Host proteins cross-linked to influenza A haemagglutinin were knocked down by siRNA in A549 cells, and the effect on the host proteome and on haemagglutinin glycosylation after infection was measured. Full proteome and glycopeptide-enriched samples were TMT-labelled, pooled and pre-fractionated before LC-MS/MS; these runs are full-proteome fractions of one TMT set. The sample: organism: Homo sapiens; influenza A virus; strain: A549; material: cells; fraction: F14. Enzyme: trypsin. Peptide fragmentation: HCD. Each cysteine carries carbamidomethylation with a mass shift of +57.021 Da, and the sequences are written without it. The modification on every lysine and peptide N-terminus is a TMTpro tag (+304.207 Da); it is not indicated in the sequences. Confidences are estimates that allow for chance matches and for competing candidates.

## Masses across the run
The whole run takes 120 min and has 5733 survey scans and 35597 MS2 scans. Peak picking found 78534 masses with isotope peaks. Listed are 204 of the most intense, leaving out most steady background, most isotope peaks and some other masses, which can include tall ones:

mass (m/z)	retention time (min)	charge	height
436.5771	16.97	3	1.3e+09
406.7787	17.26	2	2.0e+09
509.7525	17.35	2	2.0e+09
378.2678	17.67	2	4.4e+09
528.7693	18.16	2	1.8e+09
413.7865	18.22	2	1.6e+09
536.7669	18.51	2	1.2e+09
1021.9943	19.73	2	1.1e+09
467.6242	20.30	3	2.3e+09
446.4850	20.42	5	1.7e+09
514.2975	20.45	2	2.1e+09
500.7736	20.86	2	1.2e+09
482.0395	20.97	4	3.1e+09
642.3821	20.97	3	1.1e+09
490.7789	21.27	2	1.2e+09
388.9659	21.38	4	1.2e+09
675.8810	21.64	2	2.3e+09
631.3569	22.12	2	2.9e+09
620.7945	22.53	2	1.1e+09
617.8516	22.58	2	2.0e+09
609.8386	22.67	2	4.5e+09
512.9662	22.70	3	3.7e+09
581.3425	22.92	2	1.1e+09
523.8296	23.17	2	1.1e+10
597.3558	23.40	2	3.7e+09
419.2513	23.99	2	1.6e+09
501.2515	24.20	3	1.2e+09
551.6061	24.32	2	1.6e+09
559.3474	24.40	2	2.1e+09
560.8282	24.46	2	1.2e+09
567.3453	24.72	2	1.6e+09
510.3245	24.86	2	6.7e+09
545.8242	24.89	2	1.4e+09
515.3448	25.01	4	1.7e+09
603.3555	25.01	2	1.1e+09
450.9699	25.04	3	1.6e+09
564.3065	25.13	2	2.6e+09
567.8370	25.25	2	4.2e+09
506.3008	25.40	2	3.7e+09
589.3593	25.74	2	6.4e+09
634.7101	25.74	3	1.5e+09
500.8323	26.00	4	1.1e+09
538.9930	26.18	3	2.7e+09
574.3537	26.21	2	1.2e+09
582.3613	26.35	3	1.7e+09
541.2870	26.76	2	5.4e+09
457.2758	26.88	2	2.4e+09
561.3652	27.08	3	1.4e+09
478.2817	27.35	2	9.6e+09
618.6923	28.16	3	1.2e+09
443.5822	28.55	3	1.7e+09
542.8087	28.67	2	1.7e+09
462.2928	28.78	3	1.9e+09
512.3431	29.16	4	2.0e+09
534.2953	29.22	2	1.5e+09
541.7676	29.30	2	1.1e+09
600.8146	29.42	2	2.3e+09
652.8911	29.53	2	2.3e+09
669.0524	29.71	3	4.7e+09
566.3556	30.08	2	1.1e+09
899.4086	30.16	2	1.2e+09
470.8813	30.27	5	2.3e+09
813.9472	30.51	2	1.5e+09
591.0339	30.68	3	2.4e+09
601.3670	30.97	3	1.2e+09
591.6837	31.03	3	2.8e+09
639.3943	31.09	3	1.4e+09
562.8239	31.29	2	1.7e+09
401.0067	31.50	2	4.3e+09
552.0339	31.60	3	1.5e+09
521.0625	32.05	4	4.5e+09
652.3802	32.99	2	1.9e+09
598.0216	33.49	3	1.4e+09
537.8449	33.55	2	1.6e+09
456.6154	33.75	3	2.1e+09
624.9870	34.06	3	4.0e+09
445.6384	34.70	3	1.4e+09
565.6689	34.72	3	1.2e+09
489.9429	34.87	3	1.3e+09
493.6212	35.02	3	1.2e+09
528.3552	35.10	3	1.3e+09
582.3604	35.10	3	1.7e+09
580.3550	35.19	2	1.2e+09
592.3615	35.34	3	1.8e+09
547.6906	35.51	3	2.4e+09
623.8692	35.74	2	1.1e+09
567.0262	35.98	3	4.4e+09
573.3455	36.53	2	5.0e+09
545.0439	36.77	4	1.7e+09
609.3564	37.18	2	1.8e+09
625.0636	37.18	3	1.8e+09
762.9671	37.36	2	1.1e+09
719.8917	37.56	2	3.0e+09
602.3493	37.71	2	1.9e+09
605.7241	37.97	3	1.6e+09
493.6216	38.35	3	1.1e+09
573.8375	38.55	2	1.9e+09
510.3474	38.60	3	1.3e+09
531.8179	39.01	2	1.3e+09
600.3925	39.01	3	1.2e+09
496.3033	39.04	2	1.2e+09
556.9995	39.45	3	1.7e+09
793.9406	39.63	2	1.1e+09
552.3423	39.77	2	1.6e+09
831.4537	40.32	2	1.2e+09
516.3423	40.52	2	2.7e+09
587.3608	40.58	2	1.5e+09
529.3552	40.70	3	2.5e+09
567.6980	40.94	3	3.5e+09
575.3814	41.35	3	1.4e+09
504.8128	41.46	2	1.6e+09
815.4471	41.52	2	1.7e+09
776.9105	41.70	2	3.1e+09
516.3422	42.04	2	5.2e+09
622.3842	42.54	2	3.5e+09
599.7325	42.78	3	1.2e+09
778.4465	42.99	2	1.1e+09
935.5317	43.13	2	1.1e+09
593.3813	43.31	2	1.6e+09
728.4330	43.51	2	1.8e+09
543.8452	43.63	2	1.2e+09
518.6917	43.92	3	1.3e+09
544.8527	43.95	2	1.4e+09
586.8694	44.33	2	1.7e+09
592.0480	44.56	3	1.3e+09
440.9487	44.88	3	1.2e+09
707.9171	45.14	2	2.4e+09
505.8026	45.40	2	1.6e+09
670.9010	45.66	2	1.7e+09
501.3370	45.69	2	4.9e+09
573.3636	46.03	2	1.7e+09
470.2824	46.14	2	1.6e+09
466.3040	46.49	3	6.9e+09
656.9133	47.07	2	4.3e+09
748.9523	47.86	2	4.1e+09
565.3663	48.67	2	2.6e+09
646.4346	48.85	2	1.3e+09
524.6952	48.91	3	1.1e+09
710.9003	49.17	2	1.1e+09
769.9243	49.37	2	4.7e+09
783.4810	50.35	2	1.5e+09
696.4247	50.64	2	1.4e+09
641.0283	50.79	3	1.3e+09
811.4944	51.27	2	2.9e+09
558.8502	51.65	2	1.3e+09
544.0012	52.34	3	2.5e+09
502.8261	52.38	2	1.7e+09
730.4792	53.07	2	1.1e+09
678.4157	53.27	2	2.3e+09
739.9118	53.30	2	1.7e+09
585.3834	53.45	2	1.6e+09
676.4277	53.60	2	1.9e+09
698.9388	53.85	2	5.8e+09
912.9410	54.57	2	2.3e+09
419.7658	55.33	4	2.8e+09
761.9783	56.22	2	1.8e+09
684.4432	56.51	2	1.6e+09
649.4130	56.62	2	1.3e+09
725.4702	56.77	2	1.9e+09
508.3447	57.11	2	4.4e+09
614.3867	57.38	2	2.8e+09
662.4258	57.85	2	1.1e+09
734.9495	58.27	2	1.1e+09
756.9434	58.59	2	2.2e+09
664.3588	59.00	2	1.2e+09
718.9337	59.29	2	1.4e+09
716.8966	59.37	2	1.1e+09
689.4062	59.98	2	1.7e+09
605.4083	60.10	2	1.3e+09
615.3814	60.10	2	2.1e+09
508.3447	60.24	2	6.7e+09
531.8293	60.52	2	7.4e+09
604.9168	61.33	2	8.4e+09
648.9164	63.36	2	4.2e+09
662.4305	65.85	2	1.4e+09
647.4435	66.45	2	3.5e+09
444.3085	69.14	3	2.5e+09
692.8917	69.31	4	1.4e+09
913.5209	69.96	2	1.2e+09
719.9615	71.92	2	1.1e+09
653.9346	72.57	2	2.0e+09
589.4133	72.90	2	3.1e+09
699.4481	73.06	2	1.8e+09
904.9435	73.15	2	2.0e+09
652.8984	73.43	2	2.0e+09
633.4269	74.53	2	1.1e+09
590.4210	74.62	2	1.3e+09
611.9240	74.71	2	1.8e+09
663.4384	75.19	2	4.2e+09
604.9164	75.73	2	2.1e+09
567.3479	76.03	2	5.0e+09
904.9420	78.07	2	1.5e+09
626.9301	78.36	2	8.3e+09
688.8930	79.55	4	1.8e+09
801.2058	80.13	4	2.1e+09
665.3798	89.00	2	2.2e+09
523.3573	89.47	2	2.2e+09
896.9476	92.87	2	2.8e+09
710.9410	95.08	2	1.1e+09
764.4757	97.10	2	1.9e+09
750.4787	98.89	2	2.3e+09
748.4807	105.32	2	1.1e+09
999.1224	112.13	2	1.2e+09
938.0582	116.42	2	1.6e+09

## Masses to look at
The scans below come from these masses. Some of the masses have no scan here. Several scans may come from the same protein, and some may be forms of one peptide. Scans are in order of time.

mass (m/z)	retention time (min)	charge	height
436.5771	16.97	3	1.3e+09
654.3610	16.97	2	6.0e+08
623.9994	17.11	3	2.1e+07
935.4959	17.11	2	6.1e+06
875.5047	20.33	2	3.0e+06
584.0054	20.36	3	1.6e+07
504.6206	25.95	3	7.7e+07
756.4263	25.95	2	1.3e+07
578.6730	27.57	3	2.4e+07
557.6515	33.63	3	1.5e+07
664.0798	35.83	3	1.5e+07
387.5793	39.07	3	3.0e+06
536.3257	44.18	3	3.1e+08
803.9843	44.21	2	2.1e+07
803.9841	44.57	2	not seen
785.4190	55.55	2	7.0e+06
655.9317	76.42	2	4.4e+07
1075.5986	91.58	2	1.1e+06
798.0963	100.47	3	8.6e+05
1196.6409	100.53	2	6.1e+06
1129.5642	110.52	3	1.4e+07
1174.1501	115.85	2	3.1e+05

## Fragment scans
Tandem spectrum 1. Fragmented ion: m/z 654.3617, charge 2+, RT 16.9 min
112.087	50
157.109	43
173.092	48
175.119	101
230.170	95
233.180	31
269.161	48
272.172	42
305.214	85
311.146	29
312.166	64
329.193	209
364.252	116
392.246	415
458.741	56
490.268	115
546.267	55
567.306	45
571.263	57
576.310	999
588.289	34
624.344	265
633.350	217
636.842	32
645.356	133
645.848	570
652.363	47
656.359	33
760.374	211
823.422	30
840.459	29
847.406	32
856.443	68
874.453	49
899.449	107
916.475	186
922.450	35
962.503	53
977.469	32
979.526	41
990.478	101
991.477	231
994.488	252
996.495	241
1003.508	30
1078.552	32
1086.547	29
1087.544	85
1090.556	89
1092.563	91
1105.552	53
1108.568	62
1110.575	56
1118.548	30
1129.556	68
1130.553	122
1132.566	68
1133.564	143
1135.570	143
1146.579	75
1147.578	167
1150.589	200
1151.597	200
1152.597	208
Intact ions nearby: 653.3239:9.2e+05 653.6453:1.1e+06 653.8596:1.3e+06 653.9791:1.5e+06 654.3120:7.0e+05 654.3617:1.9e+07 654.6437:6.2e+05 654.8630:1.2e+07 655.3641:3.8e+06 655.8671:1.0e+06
Candidates:
#1 SPYGGGRPGR: 0.99
Protein: Small ribosomal subunit protein uS4 (RPS9, P46781)
What each peak is:
112.087	50	immonium R-NH3
157.109	43	y1-H2O
173.092	48	unassigned
175.119	101	y1
230.170	95	unassigned
233.180	31	unassigned
269.161	48	unassigned
272.172	42	unassigned
305.214	85	intact tag
311.146	29	unassigned
312.166	64	y3-NH3
329.193	209	y3
364.252	116	a1
392.246	415	b1
458.741	56	y9 2+
490.268	115	b7 2+
546.267	55	unassigned
567.306	45	b9 2+
571.263	57	unassigned
576.310	999	unassigned
588.289	34	internal-PYGGGR
624.344	265	unassigned
633.350	217	unassigned
636.842	32	unassigned
645.356	133	precursor-H2O 2+
645.848	570	precursor-NH3 2+
652.363	47	b3
656.359	33	y7
760.374	211	unassigned
823.422	30	b6
840.459	29	unassigned
847.406	32	unassigned
856.443	68	unassigned
874.453	49	unassigned
899.449	107	y9-NH3
916.475	186	y9
922.450	35	unassigned
962.503	53	b7-NH3
977.469	32	unassigned
979.526	41	b7
990.478	101	unassigned
991.477	231	unassigned
994.488	252	unassigned
996.495	241	unassigned
1003.508	30	unassigned
1078.552	32	unassigned
1086.547	29	unassigned
1087.544	85	unassigned
1090.556	89	unassigned
1092.563	91	unassigned
1105.552	53	unassigned
1108.568	62	unassigned
1110.575	56	unassigned
1118.548	30	unassigned
1129.556	68	unassigned
1130.553	122	unassigned
1132.566	68	unassigned
1133.564	143	unassigned
1135.570	143	unassigned
1146.579	75	unassigned
1147.578	167	unassigned
1150.589	200	unassigned
1151.597	200	unassigned
1152.597	208	unassigned

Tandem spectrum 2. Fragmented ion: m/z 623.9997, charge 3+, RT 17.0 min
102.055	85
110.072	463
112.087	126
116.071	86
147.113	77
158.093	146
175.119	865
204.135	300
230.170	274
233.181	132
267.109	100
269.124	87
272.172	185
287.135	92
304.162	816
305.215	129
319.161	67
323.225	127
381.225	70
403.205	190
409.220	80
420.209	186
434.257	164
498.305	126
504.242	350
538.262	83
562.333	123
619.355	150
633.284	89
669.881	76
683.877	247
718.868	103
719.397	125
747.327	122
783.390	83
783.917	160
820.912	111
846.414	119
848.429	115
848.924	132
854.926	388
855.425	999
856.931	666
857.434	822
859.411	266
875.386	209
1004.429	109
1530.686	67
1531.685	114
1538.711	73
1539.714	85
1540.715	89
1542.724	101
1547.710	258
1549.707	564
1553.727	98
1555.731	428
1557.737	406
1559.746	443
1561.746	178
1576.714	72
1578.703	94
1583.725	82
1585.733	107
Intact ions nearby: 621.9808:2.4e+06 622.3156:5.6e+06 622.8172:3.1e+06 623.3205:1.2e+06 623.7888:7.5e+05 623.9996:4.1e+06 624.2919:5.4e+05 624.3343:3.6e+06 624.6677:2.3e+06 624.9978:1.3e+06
Candidates:
#1 EKEQNEAEER: 0.99
Protein: Zinc finger protein 638 (ZNF638, Q14966)
What each peak is:
102.055	85	immonium E
110.072	463	unassigned
112.087	126	immonium R-NH3
116.071	86	unassigned
147.113	77	unassigned
158.093	146	y1-NH3
175.119	865	y1
204.135	300	unassigned
230.170	274	unassigned
233.181	132	unassigned
267.109	100	unassigned
269.124	87	unassigned
272.172	185	unassigned
287.135	92	y2-NH3
304.162	816	y2
305.215	129	intact tag
319.161	67	unassigned
323.225	127	unassigned
381.225	70	unassigned
403.205	190	unassigned
409.220	80	unassigned
420.209	186	unassigned
434.257	164	b1
498.305	126	b3 2+
504.242	350	y4
538.262	83	unassigned
562.333	123	b4 2+
619.355	150	b5 2+
633.284	89	y5
669.881	76	unassigned
683.877	247	b6 2+
718.868	103	y9 2+
719.397	125	b7 2+
747.327	122	y6
783.390	83	unassigned
783.917	160	b8 2+
820.912	111	unassigned
846.414	119	unassigned
848.429	115	unassigned
848.924	132	unassigned
854.926	388	unassigned
855.425	999	unassigned
856.931	666	unassigned
857.434	822	unassigned
859.411	266	unassigned
875.386	209	y7
1004.429	109	y8
1530.686	67	unassigned
1531.685	114	unassigned
1538.711	73	unassigned
1539.714	85	unassigned
1540.715	89	unassigned
1542.724	101	unassigned
1547.710	258	unassigned
1549.707	564	unassigned
1553.727	98	unassigned
1555.731	428	unassigned
1557.737	406	unassigned
1559.746	443	unassigned
1561.746	178	unassigned
1576.714	72	unassigned
1578.703	94	unassigned
1583.725	82	unassigned
1585.733	107	unassigned

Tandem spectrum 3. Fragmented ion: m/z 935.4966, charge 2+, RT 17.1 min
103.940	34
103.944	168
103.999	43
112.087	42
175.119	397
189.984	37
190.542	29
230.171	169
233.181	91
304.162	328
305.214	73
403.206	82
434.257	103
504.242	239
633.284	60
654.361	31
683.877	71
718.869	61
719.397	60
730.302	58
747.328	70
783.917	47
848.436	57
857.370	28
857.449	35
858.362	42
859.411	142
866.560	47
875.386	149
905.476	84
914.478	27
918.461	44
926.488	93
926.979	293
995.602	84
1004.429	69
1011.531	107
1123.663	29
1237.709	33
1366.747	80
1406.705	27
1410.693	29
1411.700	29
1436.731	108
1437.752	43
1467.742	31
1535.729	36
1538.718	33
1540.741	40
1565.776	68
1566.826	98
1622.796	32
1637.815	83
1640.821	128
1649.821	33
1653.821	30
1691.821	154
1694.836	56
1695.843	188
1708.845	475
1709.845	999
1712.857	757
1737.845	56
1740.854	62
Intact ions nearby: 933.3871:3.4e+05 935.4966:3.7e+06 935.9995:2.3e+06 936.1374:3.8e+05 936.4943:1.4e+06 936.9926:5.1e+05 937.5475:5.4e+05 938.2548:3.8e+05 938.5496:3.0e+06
Same neutral mass as scan 2, in a different charge state and at about the same time. Shared peaks include scan 2's y1, y2, y4, y5, y6, y7, y8 and y9 2+.
Candidates:
#1 EKEQNEAEER: 0.99
Protein: Zinc finger protein 638 (ZNF638, Q14966)
What each peak is:
103.940	34	unassigned
103.944	168	unassigned
103.999	43	unassigned
112.087	42	immonium R-NH3
175.119	397	y1
189.984	37	unassigned
190.542	29	unassigned
230.171	169	unassigned
233.181	91	unassigned
304.162	328	y2
305.214	73	intact tag
403.206	82	unassigned
434.257	103	b1
504.242	239	y4
633.284	60	y5
654.361	31	unassigned
683.877	71	b6 2+
718.869	61	y9 2+
719.397	60	b7 2+
730.302	58	y6-NH3
747.328	70	y6
783.917	47	b8 2+
848.436	57	b9 2+
857.370	28	y7-H2O
857.449	35	unassigned
858.362	42	y7-NH3
859.411	142	unassigned
866.560	47	b2
875.386	149	y7
905.476	84	unassigned
914.478	27	unassigned
918.461	44	unassigned
926.488	93	precursor-H2O 2+
926.979	293	precursor-NH3 2+
995.602	84	b3
1004.429	69	y8
1011.531	107	unassigned
1123.663	29	b4
1237.709	33	b5
1366.747	80	b6
1406.705	27	unassigned
1410.693	29	unassigned
1411.700	29	unassigned
1436.731	108	y9
1437.752	43	unassigned
1467.742	31	unassigned
1535.729	36	unassigned
1538.718	33	unassigned
1540.741	40	unassigned
1565.776	68	unassigned
1566.826	98	b8
1622.796	32	unassigned
1637.815	83	unassigned
1640.821	128	unassigned
1649.821	33	unassigned
1653.821	30	unassigned
1691.821	154	unassigned
1694.836	56	unassigned
1695.843	188	unassigned
1708.845	475	unassigned
1709.845	999	unassigned
1712.857	757	unassigned
1737.845	56	unassigned
1740.854	62	unassigned

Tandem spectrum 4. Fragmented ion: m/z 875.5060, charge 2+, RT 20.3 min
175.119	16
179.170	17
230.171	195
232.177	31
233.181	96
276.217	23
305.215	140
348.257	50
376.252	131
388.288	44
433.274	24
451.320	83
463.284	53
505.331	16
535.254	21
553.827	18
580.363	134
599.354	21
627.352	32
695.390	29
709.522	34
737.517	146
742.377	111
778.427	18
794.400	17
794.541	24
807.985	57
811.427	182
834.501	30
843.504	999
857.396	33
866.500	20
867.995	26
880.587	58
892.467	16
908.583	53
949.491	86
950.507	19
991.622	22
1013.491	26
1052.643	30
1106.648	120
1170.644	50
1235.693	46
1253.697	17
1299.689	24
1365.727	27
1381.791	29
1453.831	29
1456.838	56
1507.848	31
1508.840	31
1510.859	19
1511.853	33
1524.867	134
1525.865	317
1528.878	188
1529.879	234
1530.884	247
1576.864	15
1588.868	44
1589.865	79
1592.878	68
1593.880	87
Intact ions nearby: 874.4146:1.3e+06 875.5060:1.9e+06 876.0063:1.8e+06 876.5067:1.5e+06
Candidates:
#1 KGNM(+15.99)DEK: 0.90
Protein: Zinc finger protein 638 (ZNF638, Q14966)
What each peak is:
175.119	16	unassigned
179.170	17	unassigned
230.171	195	unassigned
232.177	31	unassigned
233.181	96	unassigned
276.217	23	unassigned
305.215	140	intact tag
348.257	50	unassigned
376.252	131	unassigned
388.288	44	unassigned
433.274	24	unassigned
451.320	83	y1
463.284	53	unassigned
505.331	16	unassigned
535.254	21	unassigned
553.827	18	unassigned
580.363	134	y2
599.354	21	unassigned
627.352	32	unassigned
695.390	29	y3
709.522	34	a1
737.517	146	b1
742.377	111	unassigned
778.427	18	y4-CH4SO
794.400	17	unassigned
794.541	24	b2
807.985	57	unassigned
811.427	182	unassigned
834.501	30	unassigned
843.504	999	precursor-CH4SO 2+
857.396	33	unassigned
866.500	20	precursor-H2O 2+
867.995	26	unassigned
880.587	58	a3
892.467	16	y5-CH4SO
908.583	53	b3
949.491	86	y6-CH4SO
950.507	19	unassigned
991.622	22	b4-CH4SO
1013.491	26	y6
1052.643	30	unassigned
1106.648	120	b5-CH4SO
1170.644	50	b5
1235.693	46	b6-CH4SO
1253.697	17	unassigned
1299.689	24	b6
1365.727	27	unassigned
1381.791	29	unassigned
1453.831	29	unassigned
1456.838	56	unassigned
1507.848	31	unassigned
1508.840	31	unassigned
1510.859	19	unassigned
1511.853	33	unassigned
1524.867	134	unassigned
1525.865	317	unassigned
1528.878	188	unassigned
1529.879	234	unassigned
1530.884	247	unassigned
1576.864	15	unassigned
1588.868	44	unassigned
1589.865	79	unassigned
1592.878	68	unassigned
1593.880	87	unassigned

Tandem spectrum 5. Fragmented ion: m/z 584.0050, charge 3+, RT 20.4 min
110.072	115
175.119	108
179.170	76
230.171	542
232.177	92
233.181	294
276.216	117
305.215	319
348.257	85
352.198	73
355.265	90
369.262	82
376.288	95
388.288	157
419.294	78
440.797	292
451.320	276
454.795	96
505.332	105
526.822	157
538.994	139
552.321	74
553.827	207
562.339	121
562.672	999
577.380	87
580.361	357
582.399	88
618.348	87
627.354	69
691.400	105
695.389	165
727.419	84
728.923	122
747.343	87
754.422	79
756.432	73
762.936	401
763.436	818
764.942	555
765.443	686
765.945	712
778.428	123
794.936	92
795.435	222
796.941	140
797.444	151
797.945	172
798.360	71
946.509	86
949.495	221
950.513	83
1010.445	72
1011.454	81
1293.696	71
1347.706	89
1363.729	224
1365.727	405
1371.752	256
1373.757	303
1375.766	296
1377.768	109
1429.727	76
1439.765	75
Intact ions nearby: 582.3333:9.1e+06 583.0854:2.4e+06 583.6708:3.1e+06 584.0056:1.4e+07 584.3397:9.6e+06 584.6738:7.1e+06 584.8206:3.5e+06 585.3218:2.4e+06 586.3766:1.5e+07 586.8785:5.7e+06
The same neutral mass as scan 4, at another charge and at about the same time. Recurring here: that scan's y1, y2 and y3.
Candidates:
#1 KGNM(+15.99)DEK: 0.90
Protein: Zinc finger protein 638 (ZNF638, Q14966)
What each peak is:
110.072	115	unassigned
175.119	108	unassigned
179.170	76	unassigned
230.171	542	unassigned
232.177	92	unassigned
233.181	294	unassigned
276.216	117	unassigned
305.215	319	intact tag
348.257	85	unassigned
352.198	73	unassigned
355.265	90	unassigned
369.262	82	b1 2+
376.288	95	unassigned
388.288	157	unassigned
419.294	78	unassigned
440.797	292	unassigned
451.320	276	y1
454.795	96	b3 2+
505.332	105	unassigned
526.822	157	unassigned
538.994	139	unassigned
552.321	74	unassigned
553.827	207	unassigned
562.339	121	unassigned
562.672	999	precursor-CH4SO 3+
577.380	87	unassigned
580.361	357	y2
582.399	88	unassigned
618.348	87	unassigned
627.354	69	unassigned
691.400	105	unassigned
695.389	165	y3
727.419	84	unassigned
728.923	122	unassigned
747.343	87	unassigned
754.422	79	unassigned
756.432	73	unassigned
762.936	401	unassigned
763.436	818	unassigned
764.942	555	unassigned
765.443	686	unassigned
765.945	712	unassigned
778.428	123	y4-CH4SO
794.936	92	unassigned
795.435	222	unassigned
796.941	140	unassigned
797.444	151	unassigned
797.945	172	unassigned
798.360	71	unassigned
946.509	86	unassigned
949.495	221	y6-CH4SO
950.513	83	unassigned
1010.445	72	unassigned
1011.454	81	unassigned
1293.696	71	unassigned
1347.706	89	unassigned
1363.729	224	unassigned
1365.727	405	unassigned
1371.752	256	unassigned
1373.757	303	unassigned
1375.766	296	unassigned
1377.768	109	unassigned
1429.727	76	unassigned
1439.765	75	unassigned

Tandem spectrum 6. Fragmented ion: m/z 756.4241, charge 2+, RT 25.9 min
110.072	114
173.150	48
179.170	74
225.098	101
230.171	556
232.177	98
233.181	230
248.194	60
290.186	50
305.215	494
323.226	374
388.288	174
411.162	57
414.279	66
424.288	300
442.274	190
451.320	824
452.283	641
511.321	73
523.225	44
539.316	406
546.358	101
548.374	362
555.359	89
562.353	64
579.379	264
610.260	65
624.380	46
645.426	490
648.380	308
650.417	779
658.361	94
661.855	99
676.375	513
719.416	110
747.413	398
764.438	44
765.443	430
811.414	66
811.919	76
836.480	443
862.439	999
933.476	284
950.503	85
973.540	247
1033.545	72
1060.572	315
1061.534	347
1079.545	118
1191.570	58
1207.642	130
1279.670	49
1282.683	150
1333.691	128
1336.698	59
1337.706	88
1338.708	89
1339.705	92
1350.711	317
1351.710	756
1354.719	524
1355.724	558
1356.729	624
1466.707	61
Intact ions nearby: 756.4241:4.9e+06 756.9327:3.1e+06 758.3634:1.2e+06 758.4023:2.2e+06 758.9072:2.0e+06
Candidates:
#1 FSHADAQK: 0.90
Protein: Zinc finger protein 638 (ZNF638, Q14966)
What each peak is:
110.072	114	immonium H
173.150	48	unassigned
179.170	74	unassigned
225.098	101	internal-SH
230.171	556	unassigned
232.177	98	unassigned
233.181	230	unassigned
248.194	60	unassigned
290.186	50	unassigned
305.215	494	intact tag
323.226	374	unassigned
388.288	174	unassigned
411.162	57	internal-SHAD
414.279	66	unassigned
424.288	300	a1
442.274	190	unassigned
451.320	824	y1
452.283	641	b1
511.321	73	a2
523.225	44	unassigned
539.316	406	b2
546.358	101	unassigned
548.374	362	unassigned
555.359	89	unassigned
562.353	64	y2-NH3
579.379	264	y2
610.260	65	unassigned
624.380	46	unassigned
645.426	490	unassigned
648.380	308	a3
650.417	779	y3
658.361	94	b3-H2O
661.855	99	unassigned
676.375	513	b3
719.416	110	a4
747.413	398	b4
764.438	44	unassigned
765.443	430	y4
811.414	66	unassigned
811.919	76	unassigned
836.480	443	y5
862.439	999	b5
933.476	284	b6
950.503	85	unassigned
973.540	247	y6
1033.545	72	a7
1060.572	315	y7
1061.534	347	b7
1079.545	118	unassigned
1191.570	58	unassigned
1207.642	130	unassigned
1279.670	49	unassigned
1282.683	150	unassigned
1333.691	128	unassigned
1336.698	59	unassigned
1337.706	88	unassigned
1338.708	89	unassigned
1339.705	92	unassigned
1350.711	317	unassigned
1351.710	756	unassigned
1354.719	524	unassigned
1355.724	558	unassigned
1356.729	624	unassigned
1466.707	61	unassigned

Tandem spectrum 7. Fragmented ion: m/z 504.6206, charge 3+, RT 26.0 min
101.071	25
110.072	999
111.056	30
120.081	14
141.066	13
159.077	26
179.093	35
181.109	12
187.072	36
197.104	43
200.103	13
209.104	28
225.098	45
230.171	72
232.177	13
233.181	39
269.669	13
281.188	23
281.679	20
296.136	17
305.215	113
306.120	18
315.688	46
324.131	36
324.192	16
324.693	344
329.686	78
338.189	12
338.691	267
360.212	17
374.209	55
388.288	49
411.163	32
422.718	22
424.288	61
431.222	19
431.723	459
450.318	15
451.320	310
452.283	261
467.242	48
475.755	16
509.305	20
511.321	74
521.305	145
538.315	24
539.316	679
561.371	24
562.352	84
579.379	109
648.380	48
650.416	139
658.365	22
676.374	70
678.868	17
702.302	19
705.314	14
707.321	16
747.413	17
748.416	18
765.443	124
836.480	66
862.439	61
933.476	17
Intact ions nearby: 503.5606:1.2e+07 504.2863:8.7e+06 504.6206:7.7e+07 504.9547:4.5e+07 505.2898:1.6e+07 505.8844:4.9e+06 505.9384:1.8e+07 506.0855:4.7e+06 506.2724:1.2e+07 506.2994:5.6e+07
Same neutral mass as scan 6, at another charge and at about the same time. The peaks in common include scan 6's b4, b5, b6, y1, y2, y3, y4 and y5.
Candidates:
#1 FSHADAQK: 0.99
Protein: Zinc finger protein 638 (ZNF638, Q14966)
What each peak is:
101.071	25	immonium Q
110.072	999	immonium H
111.056	30	unassigned
120.081	14	immonium F
141.066	13	unassigned
159.077	26	internal-AD-CO
179.093	35	unassigned
181.109	12	internal-HA-CO
187.072	36	internal-AD
197.104	43	internal-SH-CO
200.103	13	internal-AQ
209.104	28	internal-HA
225.098	45	internal-SH
230.171	72	unassigned
232.177	13	unassigned
233.181	39	unassigned
269.669	13	unassigned
281.188	23	unassigned
281.679	20	y2-NH3 2+
296.136	17	internal-SHA
305.215	113	intact tag
306.120	18	unassigned
315.688	46	unassigned
324.131	36	internal-HAD
324.192	16	unassigned
324.693	344	unassigned
329.686	78	b3-H2O 2+
338.189	12	unassigned
338.691	267	b3 2+
360.212	17	unassigned
374.209	55	b4 2+
388.288	49	unassigned
411.163	32	internal-SHAD
422.718	22	b5-H2O 2+
424.288	61	a1
431.222	19	unassigned
431.723	459	b5 2+
450.318	15	unassigned
451.320	310	y1
452.283	261	b1
467.242	48	b6 2+
475.755	16	unassigned
509.305	20	unassigned
511.321	74	a2
521.305	145	b2-H2O
538.315	24	unassigned
539.316	679	b2
561.371	24	y2-H2O
562.352	84	y2-NH3
579.379	109	y2
648.380	48	a3
650.416	139	y3
658.365	22	b3-H2O
676.374	70	b3
678.868	17	unassigned
702.302	19	unassigned
705.314	14	unassigned
707.321	16	unassigned
747.413	17	b4
748.416	18	y4-NH3
765.443	124	y4
836.480	66	y5
862.439	61	b5
933.476	17	b6

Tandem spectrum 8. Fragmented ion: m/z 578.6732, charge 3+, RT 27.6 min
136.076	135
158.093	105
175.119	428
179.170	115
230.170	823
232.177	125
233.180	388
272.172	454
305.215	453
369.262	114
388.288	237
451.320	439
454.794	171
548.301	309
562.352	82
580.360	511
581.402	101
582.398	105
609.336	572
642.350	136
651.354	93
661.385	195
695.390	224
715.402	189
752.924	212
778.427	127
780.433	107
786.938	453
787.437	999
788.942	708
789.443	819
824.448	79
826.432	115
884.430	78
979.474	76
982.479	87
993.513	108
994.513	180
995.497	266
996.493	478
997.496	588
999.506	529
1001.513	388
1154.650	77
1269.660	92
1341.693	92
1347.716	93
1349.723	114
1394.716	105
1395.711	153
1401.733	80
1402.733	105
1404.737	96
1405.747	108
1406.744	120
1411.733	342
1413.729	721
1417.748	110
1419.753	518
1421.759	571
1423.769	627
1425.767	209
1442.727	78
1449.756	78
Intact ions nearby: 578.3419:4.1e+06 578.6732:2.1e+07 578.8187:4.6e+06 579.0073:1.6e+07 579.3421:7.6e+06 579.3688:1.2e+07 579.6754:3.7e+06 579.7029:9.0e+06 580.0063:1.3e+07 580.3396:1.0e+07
Against scan 5, this peptide measures about 16.00 Da lighter. The peaks in common include that scan's b1 2+, b3 2+, y1, y2 and y3.
Candidates:
#1 KGNMDEK: 0.90
Protein: Zinc finger protein 638 (ZNF638, Q14966)
What each peak is:
136.076	135	unassigned
158.093	105	unassigned
175.119	428	unassigned
179.170	115	unassigned
230.170	823	unassigned
232.177	125	unassigned
233.180	388	unassigned
272.172	454	unassigned
305.215	453	intact tag
369.262	114	b1 2+
388.288	237	unassigned
451.320	439	y1
454.794	171	b3 2+
548.301	309	unassigned
562.352	82	y2-H2O
580.360	511	y2
581.402	101	unassigned
582.398	105	unassigned
609.336	572	unassigned
642.350	136	b6 2+
651.354	93	unassigned
661.385	195	unassigned
695.390	224	y3
715.402	189	unassigned
752.924	212	unassigned
778.427	127	unassigned
780.433	107	unassigned
786.938	453	unassigned
787.437	999	unassigned
788.942	708	unassigned
789.443	819	unassigned
824.448	79	unassigned
826.432	115	y4
884.430	78	unassigned
979.474	76	unassigned
982.479	87	unassigned
993.513	108	unassigned
994.513	180	unassigned
995.497	266	unassigned
996.493	478	unassigned
997.496	588	y6
999.506	529	unassigned
1001.513	388	unassigned
1154.650	77	b5
1269.660	92	unassigned
1341.693	92	unassigned
1347.716	93	unassigned
1349.723	114	unassigned
1394.716	105	unassigned
1395.711	153	unassigned
1401.733	80	unassigned
1402.733	105	unassigned
1404.737	96	unassigned
1405.747	108	unassigned
1406.744	120	unassigned
1411.733	342	unassigned
1413.729	721	unassigned
1417.748	110	unassigned
1419.753	518	unassigned
1421.759	571	unassigned
1423.769	627	unassigned
1425.767	209	unassigned
1442.727	78	unassigned
1449.756	78	unassigned

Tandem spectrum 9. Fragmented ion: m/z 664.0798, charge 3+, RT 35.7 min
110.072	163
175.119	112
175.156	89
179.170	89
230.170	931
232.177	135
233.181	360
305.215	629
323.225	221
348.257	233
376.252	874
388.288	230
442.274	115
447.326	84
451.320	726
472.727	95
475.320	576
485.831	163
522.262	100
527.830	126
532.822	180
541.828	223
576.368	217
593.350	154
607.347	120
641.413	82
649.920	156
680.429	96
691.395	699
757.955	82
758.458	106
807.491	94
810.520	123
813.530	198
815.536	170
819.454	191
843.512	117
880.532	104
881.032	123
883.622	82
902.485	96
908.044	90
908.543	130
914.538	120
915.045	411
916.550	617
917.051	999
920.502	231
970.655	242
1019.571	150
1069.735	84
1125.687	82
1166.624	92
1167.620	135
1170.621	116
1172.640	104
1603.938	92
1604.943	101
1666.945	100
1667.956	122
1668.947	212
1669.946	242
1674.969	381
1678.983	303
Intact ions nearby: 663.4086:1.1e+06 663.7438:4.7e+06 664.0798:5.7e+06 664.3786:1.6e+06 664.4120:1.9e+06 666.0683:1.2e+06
Candidates:
#1 AVTDQTVSKK isolated at M+1: 0.99
Protein: Coilin (COIL, P38432)
What each peak is:
110.072	163	unassigned
175.119	112	unassigned
175.156	89	unassigned
179.170	89	unassigned
230.170	931	unassigned
232.177	135	unassigned
233.181	360	unassigned
305.215	629	intact tag
323.225	221	unassigned
348.257	233	a1
376.252	874	b1
388.288	230	unassigned
442.274	115	unassigned
447.326	84	a2
451.320	726	y1
472.727	95	unassigned
475.320	576	b2
485.831	163	y3 2+
522.262	100	unassigned
527.830	126	unassigned
532.822	180	unassigned
541.828	223	unassigned
576.368	217	b3
593.350	154	unassigned
607.347	120	unassigned
641.413	82	unassigned
649.920	156	y6 2+
680.429	96	unassigned
691.395	699	b4
757.955	82	y8 2+
758.458	106	y8 2+ 13C
807.491	94	y9 2+
810.520	123	unassigned
813.530	198	unassigned
815.536	170	unassigned
819.454	191	b5
843.512	117	unassigned
880.532	104	unassigned
881.032	123	unassigned
883.622	82	y2
902.485	96	b6-H2O
908.044	90	unassigned
908.543	130	unassigned
914.538	120	unassigned
915.045	411	unassigned
916.550	617	unassigned
917.051	999	unassigned
920.502	231	b6
970.655	242	y3
1019.571	150	b7
1069.735	84	unassigned
1125.687	82	unassigned
1166.624	92	unassigned
1167.620	135	unassigned
1170.621	116	unassigned
1172.640	104	unassigned
1603.938	92	unassigned
1604.943	101	unassigned
1666.945	100	unassigned
1667.956	122	unassigned
1668.947	212	unassigned
1669.946	242	unassigned
1674.969	381	unassigned
1678.983	303	unassigned

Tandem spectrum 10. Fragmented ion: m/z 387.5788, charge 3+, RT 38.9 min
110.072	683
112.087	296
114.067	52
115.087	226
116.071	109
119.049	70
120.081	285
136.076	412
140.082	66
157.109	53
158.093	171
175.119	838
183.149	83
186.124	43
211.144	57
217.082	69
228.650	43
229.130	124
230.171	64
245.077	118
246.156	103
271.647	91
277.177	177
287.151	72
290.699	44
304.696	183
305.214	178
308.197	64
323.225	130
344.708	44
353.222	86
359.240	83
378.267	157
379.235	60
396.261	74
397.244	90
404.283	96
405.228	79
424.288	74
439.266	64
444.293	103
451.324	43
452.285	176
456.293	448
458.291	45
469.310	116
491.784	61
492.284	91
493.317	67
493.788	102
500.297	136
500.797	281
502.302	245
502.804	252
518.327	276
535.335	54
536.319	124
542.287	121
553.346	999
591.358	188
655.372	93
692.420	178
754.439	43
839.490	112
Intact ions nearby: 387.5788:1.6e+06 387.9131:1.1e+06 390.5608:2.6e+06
Candidates:
#1 FRPPIAR: 0.99
Protein: Quinone oxidoreductase-like protein 1 (CRYZL1, O95825)
What each peak is:
110.072	683	unassigned
112.087	296	immonium R-NH3
114.067	52	unassigned
115.087	226	unassigned
116.071	109	unassigned
119.049	70	unassigned
120.081	285	immonium F
136.076	412	unassigned
140.082	66	unassigned
157.109	53	y1-H2O
158.093	171	y1-NH3
175.119	838	y1
183.149	83	internal-PI-CO
186.124	43	unassigned
211.144	57	internal-PI
217.082	69	unassigned
228.650	43	y4 2+
229.130	124	y2-NH3
230.171	64	unassigned
245.077	118	unassigned
246.156	103	y2
271.647	91	unassigned
277.177	177	y5 2+
287.151	72	unassigned
290.699	44	unassigned
304.696	183	b2 2+
305.214	178	intact tag
308.197	64	internal-PPI
323.225	130	unassigned
344.708	44	b3-NH3 2+
353.222	86	b3 2+
359.240	83	y3
378.267	157	unassigned
379.235	60	internal-PPIA
396.261	74	unassigned
397.244	90	unassigned
404.283	96	unassigned
405.228	79	unassigned
424.288	74	a1
439.266	64	y4-NH3
444.293	103	unassigned
451.324	43	unassigned
452.285	176	b1
456.293	448	y4
458.291	45	b5 2+
469.310	116	unassigned
491.784	61	unassigned
492.284	91	unassigned
493.317	67	unassigned
493.788	102	unassigned
500.297	136	unassigned
500.797	281	unassigned
502.302	245	unassigned
502.804	252	unassigned
518.327	276	unassigned
535.335	54	unassigned
536.319	124	y5-NH3
542.287	121	unassigned
553.346	999	y5
591.358	188	b2-NH3
655.372	93	unassigned
692.420	178	y6-NH3
754.439	43	unassigned
839.490	112	unassigned

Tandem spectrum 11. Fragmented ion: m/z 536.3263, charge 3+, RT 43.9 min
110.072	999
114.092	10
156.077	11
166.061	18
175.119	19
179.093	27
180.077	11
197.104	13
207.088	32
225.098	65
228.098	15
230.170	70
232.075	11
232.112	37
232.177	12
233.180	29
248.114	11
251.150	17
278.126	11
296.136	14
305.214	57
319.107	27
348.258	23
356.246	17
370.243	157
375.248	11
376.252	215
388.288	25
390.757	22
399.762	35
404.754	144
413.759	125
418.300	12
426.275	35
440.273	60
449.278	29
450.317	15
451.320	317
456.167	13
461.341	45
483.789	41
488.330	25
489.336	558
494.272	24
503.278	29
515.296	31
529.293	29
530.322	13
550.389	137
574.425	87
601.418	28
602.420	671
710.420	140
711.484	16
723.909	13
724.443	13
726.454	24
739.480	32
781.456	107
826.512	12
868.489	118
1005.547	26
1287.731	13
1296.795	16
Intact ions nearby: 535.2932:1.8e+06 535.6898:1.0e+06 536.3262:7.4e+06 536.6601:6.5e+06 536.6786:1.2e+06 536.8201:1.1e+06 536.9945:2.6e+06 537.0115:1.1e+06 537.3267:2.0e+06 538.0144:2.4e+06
Candidates:
#1 ALIHSACVK: 0.99
Protein: Quinone oxidoreductase (CRYZ, Q08257)
What each peak is:
110.072	999	immonium H
114.092	10	unassigned
156.077	11	unassigned
166.061	18	unassigned
175.119	19	unassigned
179.093	27	unassigned
180.077	11	unassigned
197.104	13	internal-HS-CO
207.088	32	internal-HS-H2O
225.098	65	internal-HS
228.098	15	unassigned
230.170	70	unassigned
232.075	11	internal-AC
232.112	37	unassigned
232.177	12	unassigned
233.180	29	unassigned
248.114	11	unassigned
251.150	17	internal-IH
278.126	11	internal-HSA-H2O
296.136	14	internal-HSA
305.214	57	intact tag
319.107	27	internal-SAC
348.258	23	a1
356.246	17	unassigned
370.243	157	b4 2+
375.248	11	unassigned
376.252	215	b1
388.288	25	unassigned
390.757	22	unassigned
399.762	35	unassigned
404.754	144	b5-H2O 2+
413.759	125	b5 2+
418.300	12	unassigned
426.275	35	unassigned
440.273	60	b6-H2O 2+
449.278	29	b6 2+
450.317	15	unassigned
451.320	317	y1
456.167	13	internal-HSAC
461.341	45	a2
483.789	41	unassigned
488.330	25	unassigned
489.336	558	b2
494.272	24	y6-H2O 2+
503.278	29	y6 2+
515.296	31	unassigned
529.293	29	b7 2+
530.322	13	precursor-H2O 3+
550.389	137	y2
574.425	87	a3
601.418	28	unassigned
602.420	671	b3
710.420	140	y3
711.484	16	a4
723.909	13	unassigned
724.443	13	unassigned
726.454	24	unassigned
739.480	32	b4
781.456	107	y4
826.512	12	b5
868.489	118	y5
1005.547	26	y6
1287.731	13	unassigned
1296.795	16	unassigned

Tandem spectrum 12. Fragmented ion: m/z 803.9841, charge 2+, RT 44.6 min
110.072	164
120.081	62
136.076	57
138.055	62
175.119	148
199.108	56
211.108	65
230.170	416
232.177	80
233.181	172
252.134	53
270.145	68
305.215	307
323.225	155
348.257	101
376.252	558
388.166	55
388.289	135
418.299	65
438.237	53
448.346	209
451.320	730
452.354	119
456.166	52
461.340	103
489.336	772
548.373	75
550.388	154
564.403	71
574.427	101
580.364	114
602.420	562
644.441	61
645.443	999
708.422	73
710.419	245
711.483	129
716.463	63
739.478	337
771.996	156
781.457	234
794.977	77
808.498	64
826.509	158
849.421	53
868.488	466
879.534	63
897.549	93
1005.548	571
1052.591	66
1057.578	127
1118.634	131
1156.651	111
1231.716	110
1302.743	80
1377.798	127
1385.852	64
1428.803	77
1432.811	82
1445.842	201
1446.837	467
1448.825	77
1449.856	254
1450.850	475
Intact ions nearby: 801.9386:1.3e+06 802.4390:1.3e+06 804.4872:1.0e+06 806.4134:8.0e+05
Same neutral mass as scan 11, in a different charge state. Recurring here: scan 11's b4, b5, y1, y2, y3, y4, y5 and y6.
Candidates:
#1 ALIHSACVK: 0.99
Protein: Quinone oxidoreductase (CRYZ, Q08257)
What each peak is:
110.072	164	immonium H
120.081	62	unassigned
136.076	57	unassigned
138.055	62	unassigned
175.119	148	unassigned
199.108	56	unassigned
211.108	65	unassigned
230.170	416	unassigned
232.177	80	unassigned
233.181	172	unassigned
252.134	53	unassigned
270.145	68	unassigned
305.215	307	intact tag
323.225	155	unassigned
348.257	101	a1
376.252	558	b1
388.166	55	unassigned
388.289	135	unassigned
418.299	65	unassigned
438.237	53	unassigned
448.346	209	unassigned
451.320	730	y1
452.354	119	unassigned
456.166	52	internal-HSAC
461.340	103	a2
489.336	772	b2
548.373	75	unassigned
550.388	154	y2
564.403	71	unassigned
574.427	101	a3
580.364	114	unassigned
602.420	562	b3
644.441	61	unassigned
645.443	999	unassigned
708.422	73	unassigned
710.419	245	y3
711.483	129	a4
716.463	63	unassigned
739.478	337	b4
771.996	156	unassigned
781.457	234	y4
794.977	77	precursor-H2O 2+
808.498	64	b5-H2O
826.509	158	b5
849.421	53	unassigned
868.488	466	y5
879.534	63	b6-H2O
897.549	93	b6
1005.548	571	y6
1052.591	66	unassigned
1057.578	127	b7
1118.634	131	y7
1156.651	111	b8
1231.716	110	y8
1302.743	80	unassigned
1377.798	127	unassigned
1385.852	64	unassigned
1428.803	77	unassigned
1432.811	82	unassigned
1445.842	201	unassigned
1446.837	467	unassigned
1448.825	77	unassigned
1449.856	254	unassigned
1450.850	475	unassigned

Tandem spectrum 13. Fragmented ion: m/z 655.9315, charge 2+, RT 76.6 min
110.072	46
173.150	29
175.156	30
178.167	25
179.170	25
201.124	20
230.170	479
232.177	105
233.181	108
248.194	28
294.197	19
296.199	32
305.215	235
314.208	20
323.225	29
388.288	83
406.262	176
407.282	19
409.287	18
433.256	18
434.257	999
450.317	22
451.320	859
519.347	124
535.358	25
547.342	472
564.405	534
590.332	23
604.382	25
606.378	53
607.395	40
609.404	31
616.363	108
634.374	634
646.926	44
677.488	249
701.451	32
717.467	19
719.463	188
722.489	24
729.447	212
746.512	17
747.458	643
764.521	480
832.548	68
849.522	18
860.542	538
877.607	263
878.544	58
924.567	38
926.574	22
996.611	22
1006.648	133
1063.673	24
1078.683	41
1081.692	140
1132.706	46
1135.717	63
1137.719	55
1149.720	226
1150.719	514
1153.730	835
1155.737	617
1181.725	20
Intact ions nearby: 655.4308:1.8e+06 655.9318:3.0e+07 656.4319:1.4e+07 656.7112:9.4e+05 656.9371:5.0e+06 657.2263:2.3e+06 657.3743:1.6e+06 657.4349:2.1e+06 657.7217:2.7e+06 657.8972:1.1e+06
Candidates: no peptide assigned

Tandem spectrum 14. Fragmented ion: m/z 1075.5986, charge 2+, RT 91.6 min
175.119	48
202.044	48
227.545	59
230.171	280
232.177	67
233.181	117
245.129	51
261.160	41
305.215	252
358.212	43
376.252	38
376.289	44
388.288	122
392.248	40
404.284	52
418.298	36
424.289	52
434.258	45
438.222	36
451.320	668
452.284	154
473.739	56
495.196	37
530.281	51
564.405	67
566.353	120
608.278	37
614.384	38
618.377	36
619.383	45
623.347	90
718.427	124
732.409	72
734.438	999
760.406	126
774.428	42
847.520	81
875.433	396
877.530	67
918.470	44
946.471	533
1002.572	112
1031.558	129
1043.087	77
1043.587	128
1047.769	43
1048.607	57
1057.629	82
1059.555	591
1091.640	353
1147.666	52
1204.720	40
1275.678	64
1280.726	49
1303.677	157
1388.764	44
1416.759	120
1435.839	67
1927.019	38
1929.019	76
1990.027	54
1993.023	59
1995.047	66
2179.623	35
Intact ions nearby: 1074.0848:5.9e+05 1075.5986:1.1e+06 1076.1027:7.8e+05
Candidates:
#1 FNGHDALPFIPADK: 0.99
Protein: Histone-lysine N-methyltransferase NSD2 (NSD2, O96028)
What each peak is:
175.119	48	unassigned
202.044	48	unassigned
227.545	59	unassigned
230.171	280	unassigned
232.177	67	unassigned
233.181	117	unassigned
245.129	51	internal-PF
261.160	41	internal-FI
305.215	252	intact tag
358.212	43	internal-LPF
376.252	38	unassigned
376.289	44	unassigned
388.288	122	unassigned
392.248	40	unassigned
404.284	52	unassigned
418.298	36	unassigned
424.289	52	a1
434.258	45	unassigned
438.222	36	unassigned
451.320	668	y1
452.284	154	b1
473.739	56	unassigned
495.196	37	unassigned
530.281	51	b7 2+
564.405	67	unassigned
566.353	120	y2
608.278	37	unassigned
614.384	38	unassigned
618.377	36	unassigned
619.383	45	unassigned
623.347	90	b3
718.427	124	unassigned
732.409	72	a4
734.438	999	y4
760.406	126	b4
774.428	42	unassigned
847.520	81	y5
875.433	396	b5
877.530	67	unassigned
918.470	44	a6
946.471	533	b6
1002.572	112	unassigned
1031.558	129	a7
1043.087	77	unassigned
1043.587	128	unassigned
1047.769	43	unassigned
1048.607	57	unassigned
1057.629	82	unassigned
1059.555	591	b7
1091.640	353	y7
1147.666	52	unassigned
1204.720	40	y8
1275.678	64	a9
1280.726	49	unassigned
1303.677	157	b9
1388.764	44	a10
1416.759	120	b10
1435.839	67	unassigned
1927.019	38	unassigned
1929.019	76	unassigned
1990.027	54	unassigned
1993.023	59	unassigned
1995.047	66	unassigned
2179.623	35	unassigned

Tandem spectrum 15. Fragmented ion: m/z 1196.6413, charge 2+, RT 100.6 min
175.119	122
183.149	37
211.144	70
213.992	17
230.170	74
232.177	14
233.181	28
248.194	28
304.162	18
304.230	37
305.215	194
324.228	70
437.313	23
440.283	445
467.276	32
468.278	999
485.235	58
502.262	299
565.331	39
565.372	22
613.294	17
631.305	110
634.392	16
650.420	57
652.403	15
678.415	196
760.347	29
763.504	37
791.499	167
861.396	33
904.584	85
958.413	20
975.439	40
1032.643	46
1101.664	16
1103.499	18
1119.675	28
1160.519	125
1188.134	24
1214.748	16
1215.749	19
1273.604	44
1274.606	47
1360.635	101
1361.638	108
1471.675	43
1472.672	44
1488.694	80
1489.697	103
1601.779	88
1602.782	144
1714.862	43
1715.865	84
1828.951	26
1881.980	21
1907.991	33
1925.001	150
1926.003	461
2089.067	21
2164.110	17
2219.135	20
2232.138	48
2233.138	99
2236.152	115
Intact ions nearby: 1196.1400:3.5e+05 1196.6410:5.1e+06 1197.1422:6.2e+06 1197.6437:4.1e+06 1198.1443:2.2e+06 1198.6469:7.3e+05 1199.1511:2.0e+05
Candidates:
#1 YPLLLQSIGQNTEEPTER: 0.99
Protein: Rho guanine nucleotide exchange factor 1 (ARHGEF1, Q92888)
What each peak is:
175.119	122	y1
183.149	37	internal-PL-CO
211.144	70	internal-PL
213.992	17	unassigned
230.170	74	unassigned
232.177	14	unassigned
233.181	28	unassigned
248.194	28	unassigned
304.162	18	y2
304.230	37	unassigned
305.215	194	intact tag
324.228	70	internal-PLL
437.313	23	internal-PLLL
440.283	445	a1
467.276	32	unassigned
468.278	999	b1
485.235	58	y4-NH3
502.262	299	y4
565.331	39	b2
565.372	22	internal-PLLLQ
613.294	17	y5-H2O
631.305	110	y5
634.392	16	unassigned
650.420	57	a3
652.403	15	internal-PLLLQS
678.415	196	b3
760.347	29	y6
763.504	37	a4
791.499	167	b4
861.396	33	y7
904.584	85	b5
958.413	20	y8-NH3
975.439	40	y8
1032.643	46	b6
1101.664	16	b7-H2O
1103.499	18	y9
1119.675	28	b7
1160.519	125	y10
1188.134	24	precursor-NH3 2+
1214.748	16	b8-H2O
1215.749	19	b8-H2O 13C
1273.604	44	y11
1274.606	47	y11 13C
1360.635	101	y12
1361.638	108	y12 13C
1471.675	43	y13-NH3
1472.672	44	y13-NH3 13C
1488.694	80	y13
1489.697	103	y13 13C
1601.779	88	y14
1602.782	144	y14 13C
1714.862	43	y15
1715.865	84	y15 13C
1828.951	26	unassigned
1881.980	21	unassigned
1907.991	33	unassigned
1925.001	150	y17
1926.003	461	unassigned
2089.067	21	unassigned
2164.110	17	unassigned
2219.135	20	unassigned
2232.138	48	unassigned
2233.138	99	unassigned
2236.152	115	unassigned

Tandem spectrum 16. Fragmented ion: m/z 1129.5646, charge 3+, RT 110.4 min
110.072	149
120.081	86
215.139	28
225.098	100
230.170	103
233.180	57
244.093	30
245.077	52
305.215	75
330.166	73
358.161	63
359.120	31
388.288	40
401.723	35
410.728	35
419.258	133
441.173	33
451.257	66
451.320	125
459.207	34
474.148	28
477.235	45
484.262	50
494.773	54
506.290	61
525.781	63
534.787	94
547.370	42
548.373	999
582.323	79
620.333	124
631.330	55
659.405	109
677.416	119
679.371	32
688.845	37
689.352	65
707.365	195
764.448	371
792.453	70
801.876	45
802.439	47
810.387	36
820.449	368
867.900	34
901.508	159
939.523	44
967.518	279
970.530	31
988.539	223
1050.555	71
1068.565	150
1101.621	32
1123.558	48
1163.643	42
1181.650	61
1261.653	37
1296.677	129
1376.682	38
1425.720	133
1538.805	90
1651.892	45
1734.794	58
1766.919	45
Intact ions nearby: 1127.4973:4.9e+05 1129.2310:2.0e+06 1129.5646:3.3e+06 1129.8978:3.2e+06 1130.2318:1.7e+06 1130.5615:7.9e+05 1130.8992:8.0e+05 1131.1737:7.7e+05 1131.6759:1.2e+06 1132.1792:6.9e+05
Candidates:
#1 NSNSLFTLDELIDQDDCISHSEPK isolated at M+1: 0.99
Protein: Zinc finger protein 638 (ZNF638, Q14966)
What each peak is:
110.072	149	immonium H
120.081	86	immonium F
215.139	28	internal-TL
225.098	100	internal-SH
230.170	103	unassigned
233.180	57	unassigned
244.093	30	internal-DQ
245.077	52	internal-DE
305.215	75	intact tag
330.166	73	internal-TLD
358.161	63	internal-LDE
359.120	31	internal-DQD
388.288	40	unassigned
401.723	35	unassigned
410.728	35	unassigned
419.258	133	b1
441.173	33	internal-SHSE
451.257	66	y5 2+
451.320	125	y1
459.207	34	internal-TLDE
474.148	28	internal-DQDD
477.235	45	internal-FTLD
484.262	50	unassigned
494.773	54	y6 2+
506.290	61	b2
525.781	63	unassigned
534.787	94	unassigned
547.370	42	unassigned
548.373	999	y2
582.323	79	unassigned
620.333	124	b3
631.330	55	y8 2+
659.405	109	y3-H2O
677.416	119	y3
679.371	32	a4
688.845	37	y9 2+
689.352	65	b4-H2O
707.365	195	b4
764.448	371	y4
792.453	70	a5
801.876	45	y11-NH3 2+
802.439	47	b5-H2O
810.387	36	y11 2+
820.449	368	b5
867.900	34	y12 2+
901.508	159	y5
939.523	44	a6
967.518	279	b6
970.530	31	y6-H2O
988.539	223	y6
1050.555	71	b7-H2O
1068.565	150	b7
1101.621	32	y7
1123.558	48	precursor-NH3 3+
1163.643	42	b8-H2O
1181.650	61	b8
1261.653	37	y8
1296.677	129	b9
1376.682	38	y9
1425.720	133	b10
1538.805	90	b11
1651.892	45	b12
1734.794	58	y12
1766.919	45	b13

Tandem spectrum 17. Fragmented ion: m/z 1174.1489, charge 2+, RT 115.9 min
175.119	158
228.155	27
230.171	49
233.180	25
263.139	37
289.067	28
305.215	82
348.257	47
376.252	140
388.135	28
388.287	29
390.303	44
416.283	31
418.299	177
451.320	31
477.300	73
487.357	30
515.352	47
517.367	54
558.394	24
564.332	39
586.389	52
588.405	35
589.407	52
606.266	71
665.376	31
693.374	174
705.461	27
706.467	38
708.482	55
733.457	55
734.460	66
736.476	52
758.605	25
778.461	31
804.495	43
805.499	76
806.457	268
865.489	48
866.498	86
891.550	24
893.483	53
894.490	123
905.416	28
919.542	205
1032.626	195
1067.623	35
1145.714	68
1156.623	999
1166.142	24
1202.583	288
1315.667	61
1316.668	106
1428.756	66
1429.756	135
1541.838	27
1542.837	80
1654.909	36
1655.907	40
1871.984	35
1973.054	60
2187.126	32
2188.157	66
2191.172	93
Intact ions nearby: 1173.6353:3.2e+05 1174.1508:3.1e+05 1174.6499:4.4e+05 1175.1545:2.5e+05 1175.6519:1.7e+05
Candidates:
#1 ATSELILLPVTGLECVGDR: 0.99
Protein: tRNA (34-2'-O)-methyltransferase regulator WDR6 (WDR6, Q9NNW5)
What each peak is:
175.119	158	y1
228.155	27	unassigned
230.171	49	unassigned
233.180	25	unassigned
263.139	37	unassigned
289.067	28	unassigned
305.215	82	intact tag
348.257	47	a1
376.252	140	b1
388.135	28	unassigned
388.287	29	unassigned
390.303	44	unassigned
416.283	31	unassigned
418.299	177	unassigned
451.320	31	unassigned
477.300	73	b2
487.357	30	unassigned
515.352	47	unassigned
517.367	54	unassigned
558.394	24	unassigned
564.332	39	b3
586.389	52	unassigned
588.405	35	unassigned
589.407	52	unassigned
606.266	71	y5
665.376	31	a4
693.374	174	b4
705.461	27	unassigned
706.467	38	unassigned
708.482	55	unassigned
733.457	55	unassigned
734.460	66	unassigned
736.476	52	unassigned
758.605	25	unassigned
778.461	31	a5
804.495	43	unassigned
805.499	76	unassigned
806.457	268	b5
865.489	48	unassigned
866.498	86	unassigned
891.550	24	a6
893.483	53	unassigned
894.490	123	unassigned
905.416	28	y8
919.542	205	b6
1032.626	195	b7
1067.623	35	unassigned
1145.714	68	b8
1156.623	999	unassigned
1166.142	24	unassigned
1202.583	288	y11
1315.667	61	y12
1316.668	106	unassigned
1428.756	66	y13
1429.756	135	unassigned
1541.838	27	y14
1542.837	80	unassigned
1654.909	36	y15
1655.907	40	y15 13C
1871.984	35	unassigned
1973.054	60	unassigned
2187.126	32	unassigned
2188.157	66	unassigned
2191.172	93	unassigned

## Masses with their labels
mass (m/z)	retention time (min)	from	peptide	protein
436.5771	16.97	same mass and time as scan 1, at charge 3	SPYGGGRPGR	RPS9
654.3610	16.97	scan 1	SPYGGGRPGR	RPS9
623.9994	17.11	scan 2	EKEQNEAEER	ZNF638
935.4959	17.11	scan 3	EKEQNEAEER	ZNF638
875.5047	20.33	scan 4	KGNM(+15.99)DEK	ZNF638
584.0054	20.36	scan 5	KGNM(+15.99)DEK	ZNF638
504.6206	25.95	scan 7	FSHADAQK	ZNF638
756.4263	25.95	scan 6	FSHADAQK	ZNF638
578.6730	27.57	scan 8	KGNMDEK	ZNF638
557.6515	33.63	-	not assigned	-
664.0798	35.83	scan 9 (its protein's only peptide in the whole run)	AVTDQTVSKK isolated at M+1	COIL (rests on one peptide)
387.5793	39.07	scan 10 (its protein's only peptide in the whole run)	FRPPIAR	CRYZL1 (rests on one peptide)
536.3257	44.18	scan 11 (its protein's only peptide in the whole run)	ALIHSACVK	CRYZ (rests on one peptide)
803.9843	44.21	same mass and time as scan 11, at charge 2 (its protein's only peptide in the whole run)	ALIHSACVK	CRYZ (rests on one peptide)
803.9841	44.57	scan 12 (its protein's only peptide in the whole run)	ALIHSACVK	CRYZ (rests on one peptide)
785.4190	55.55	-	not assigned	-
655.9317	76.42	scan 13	not assigned	-
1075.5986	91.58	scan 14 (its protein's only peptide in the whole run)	FNGHDALPFIPADK	NSD2 (rests on one peptide)
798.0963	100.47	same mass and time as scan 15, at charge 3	YPLLLQSIGQNTEEPTER	ARHGEF1
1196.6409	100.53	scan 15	YPLLLQSIGQNTEEPTER	ARHGEF1
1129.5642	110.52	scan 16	NSNSLFTLDELIDQDDCISHSEPK isolated at M+1	ZNF638
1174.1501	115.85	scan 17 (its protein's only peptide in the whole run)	ATSELILLPVTGLECVGDR	WDR6 (rests on one peptide)

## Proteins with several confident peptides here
- Scans 2, 3, 4, 5, 6, 7, 8 and 16: 4 peptides of Zinc finger protein 638 (ZNF638, Q14966). These scans cover residues 396-403, 1304-1310, 1638-1661 and 1966-1975 of its 1978 residues.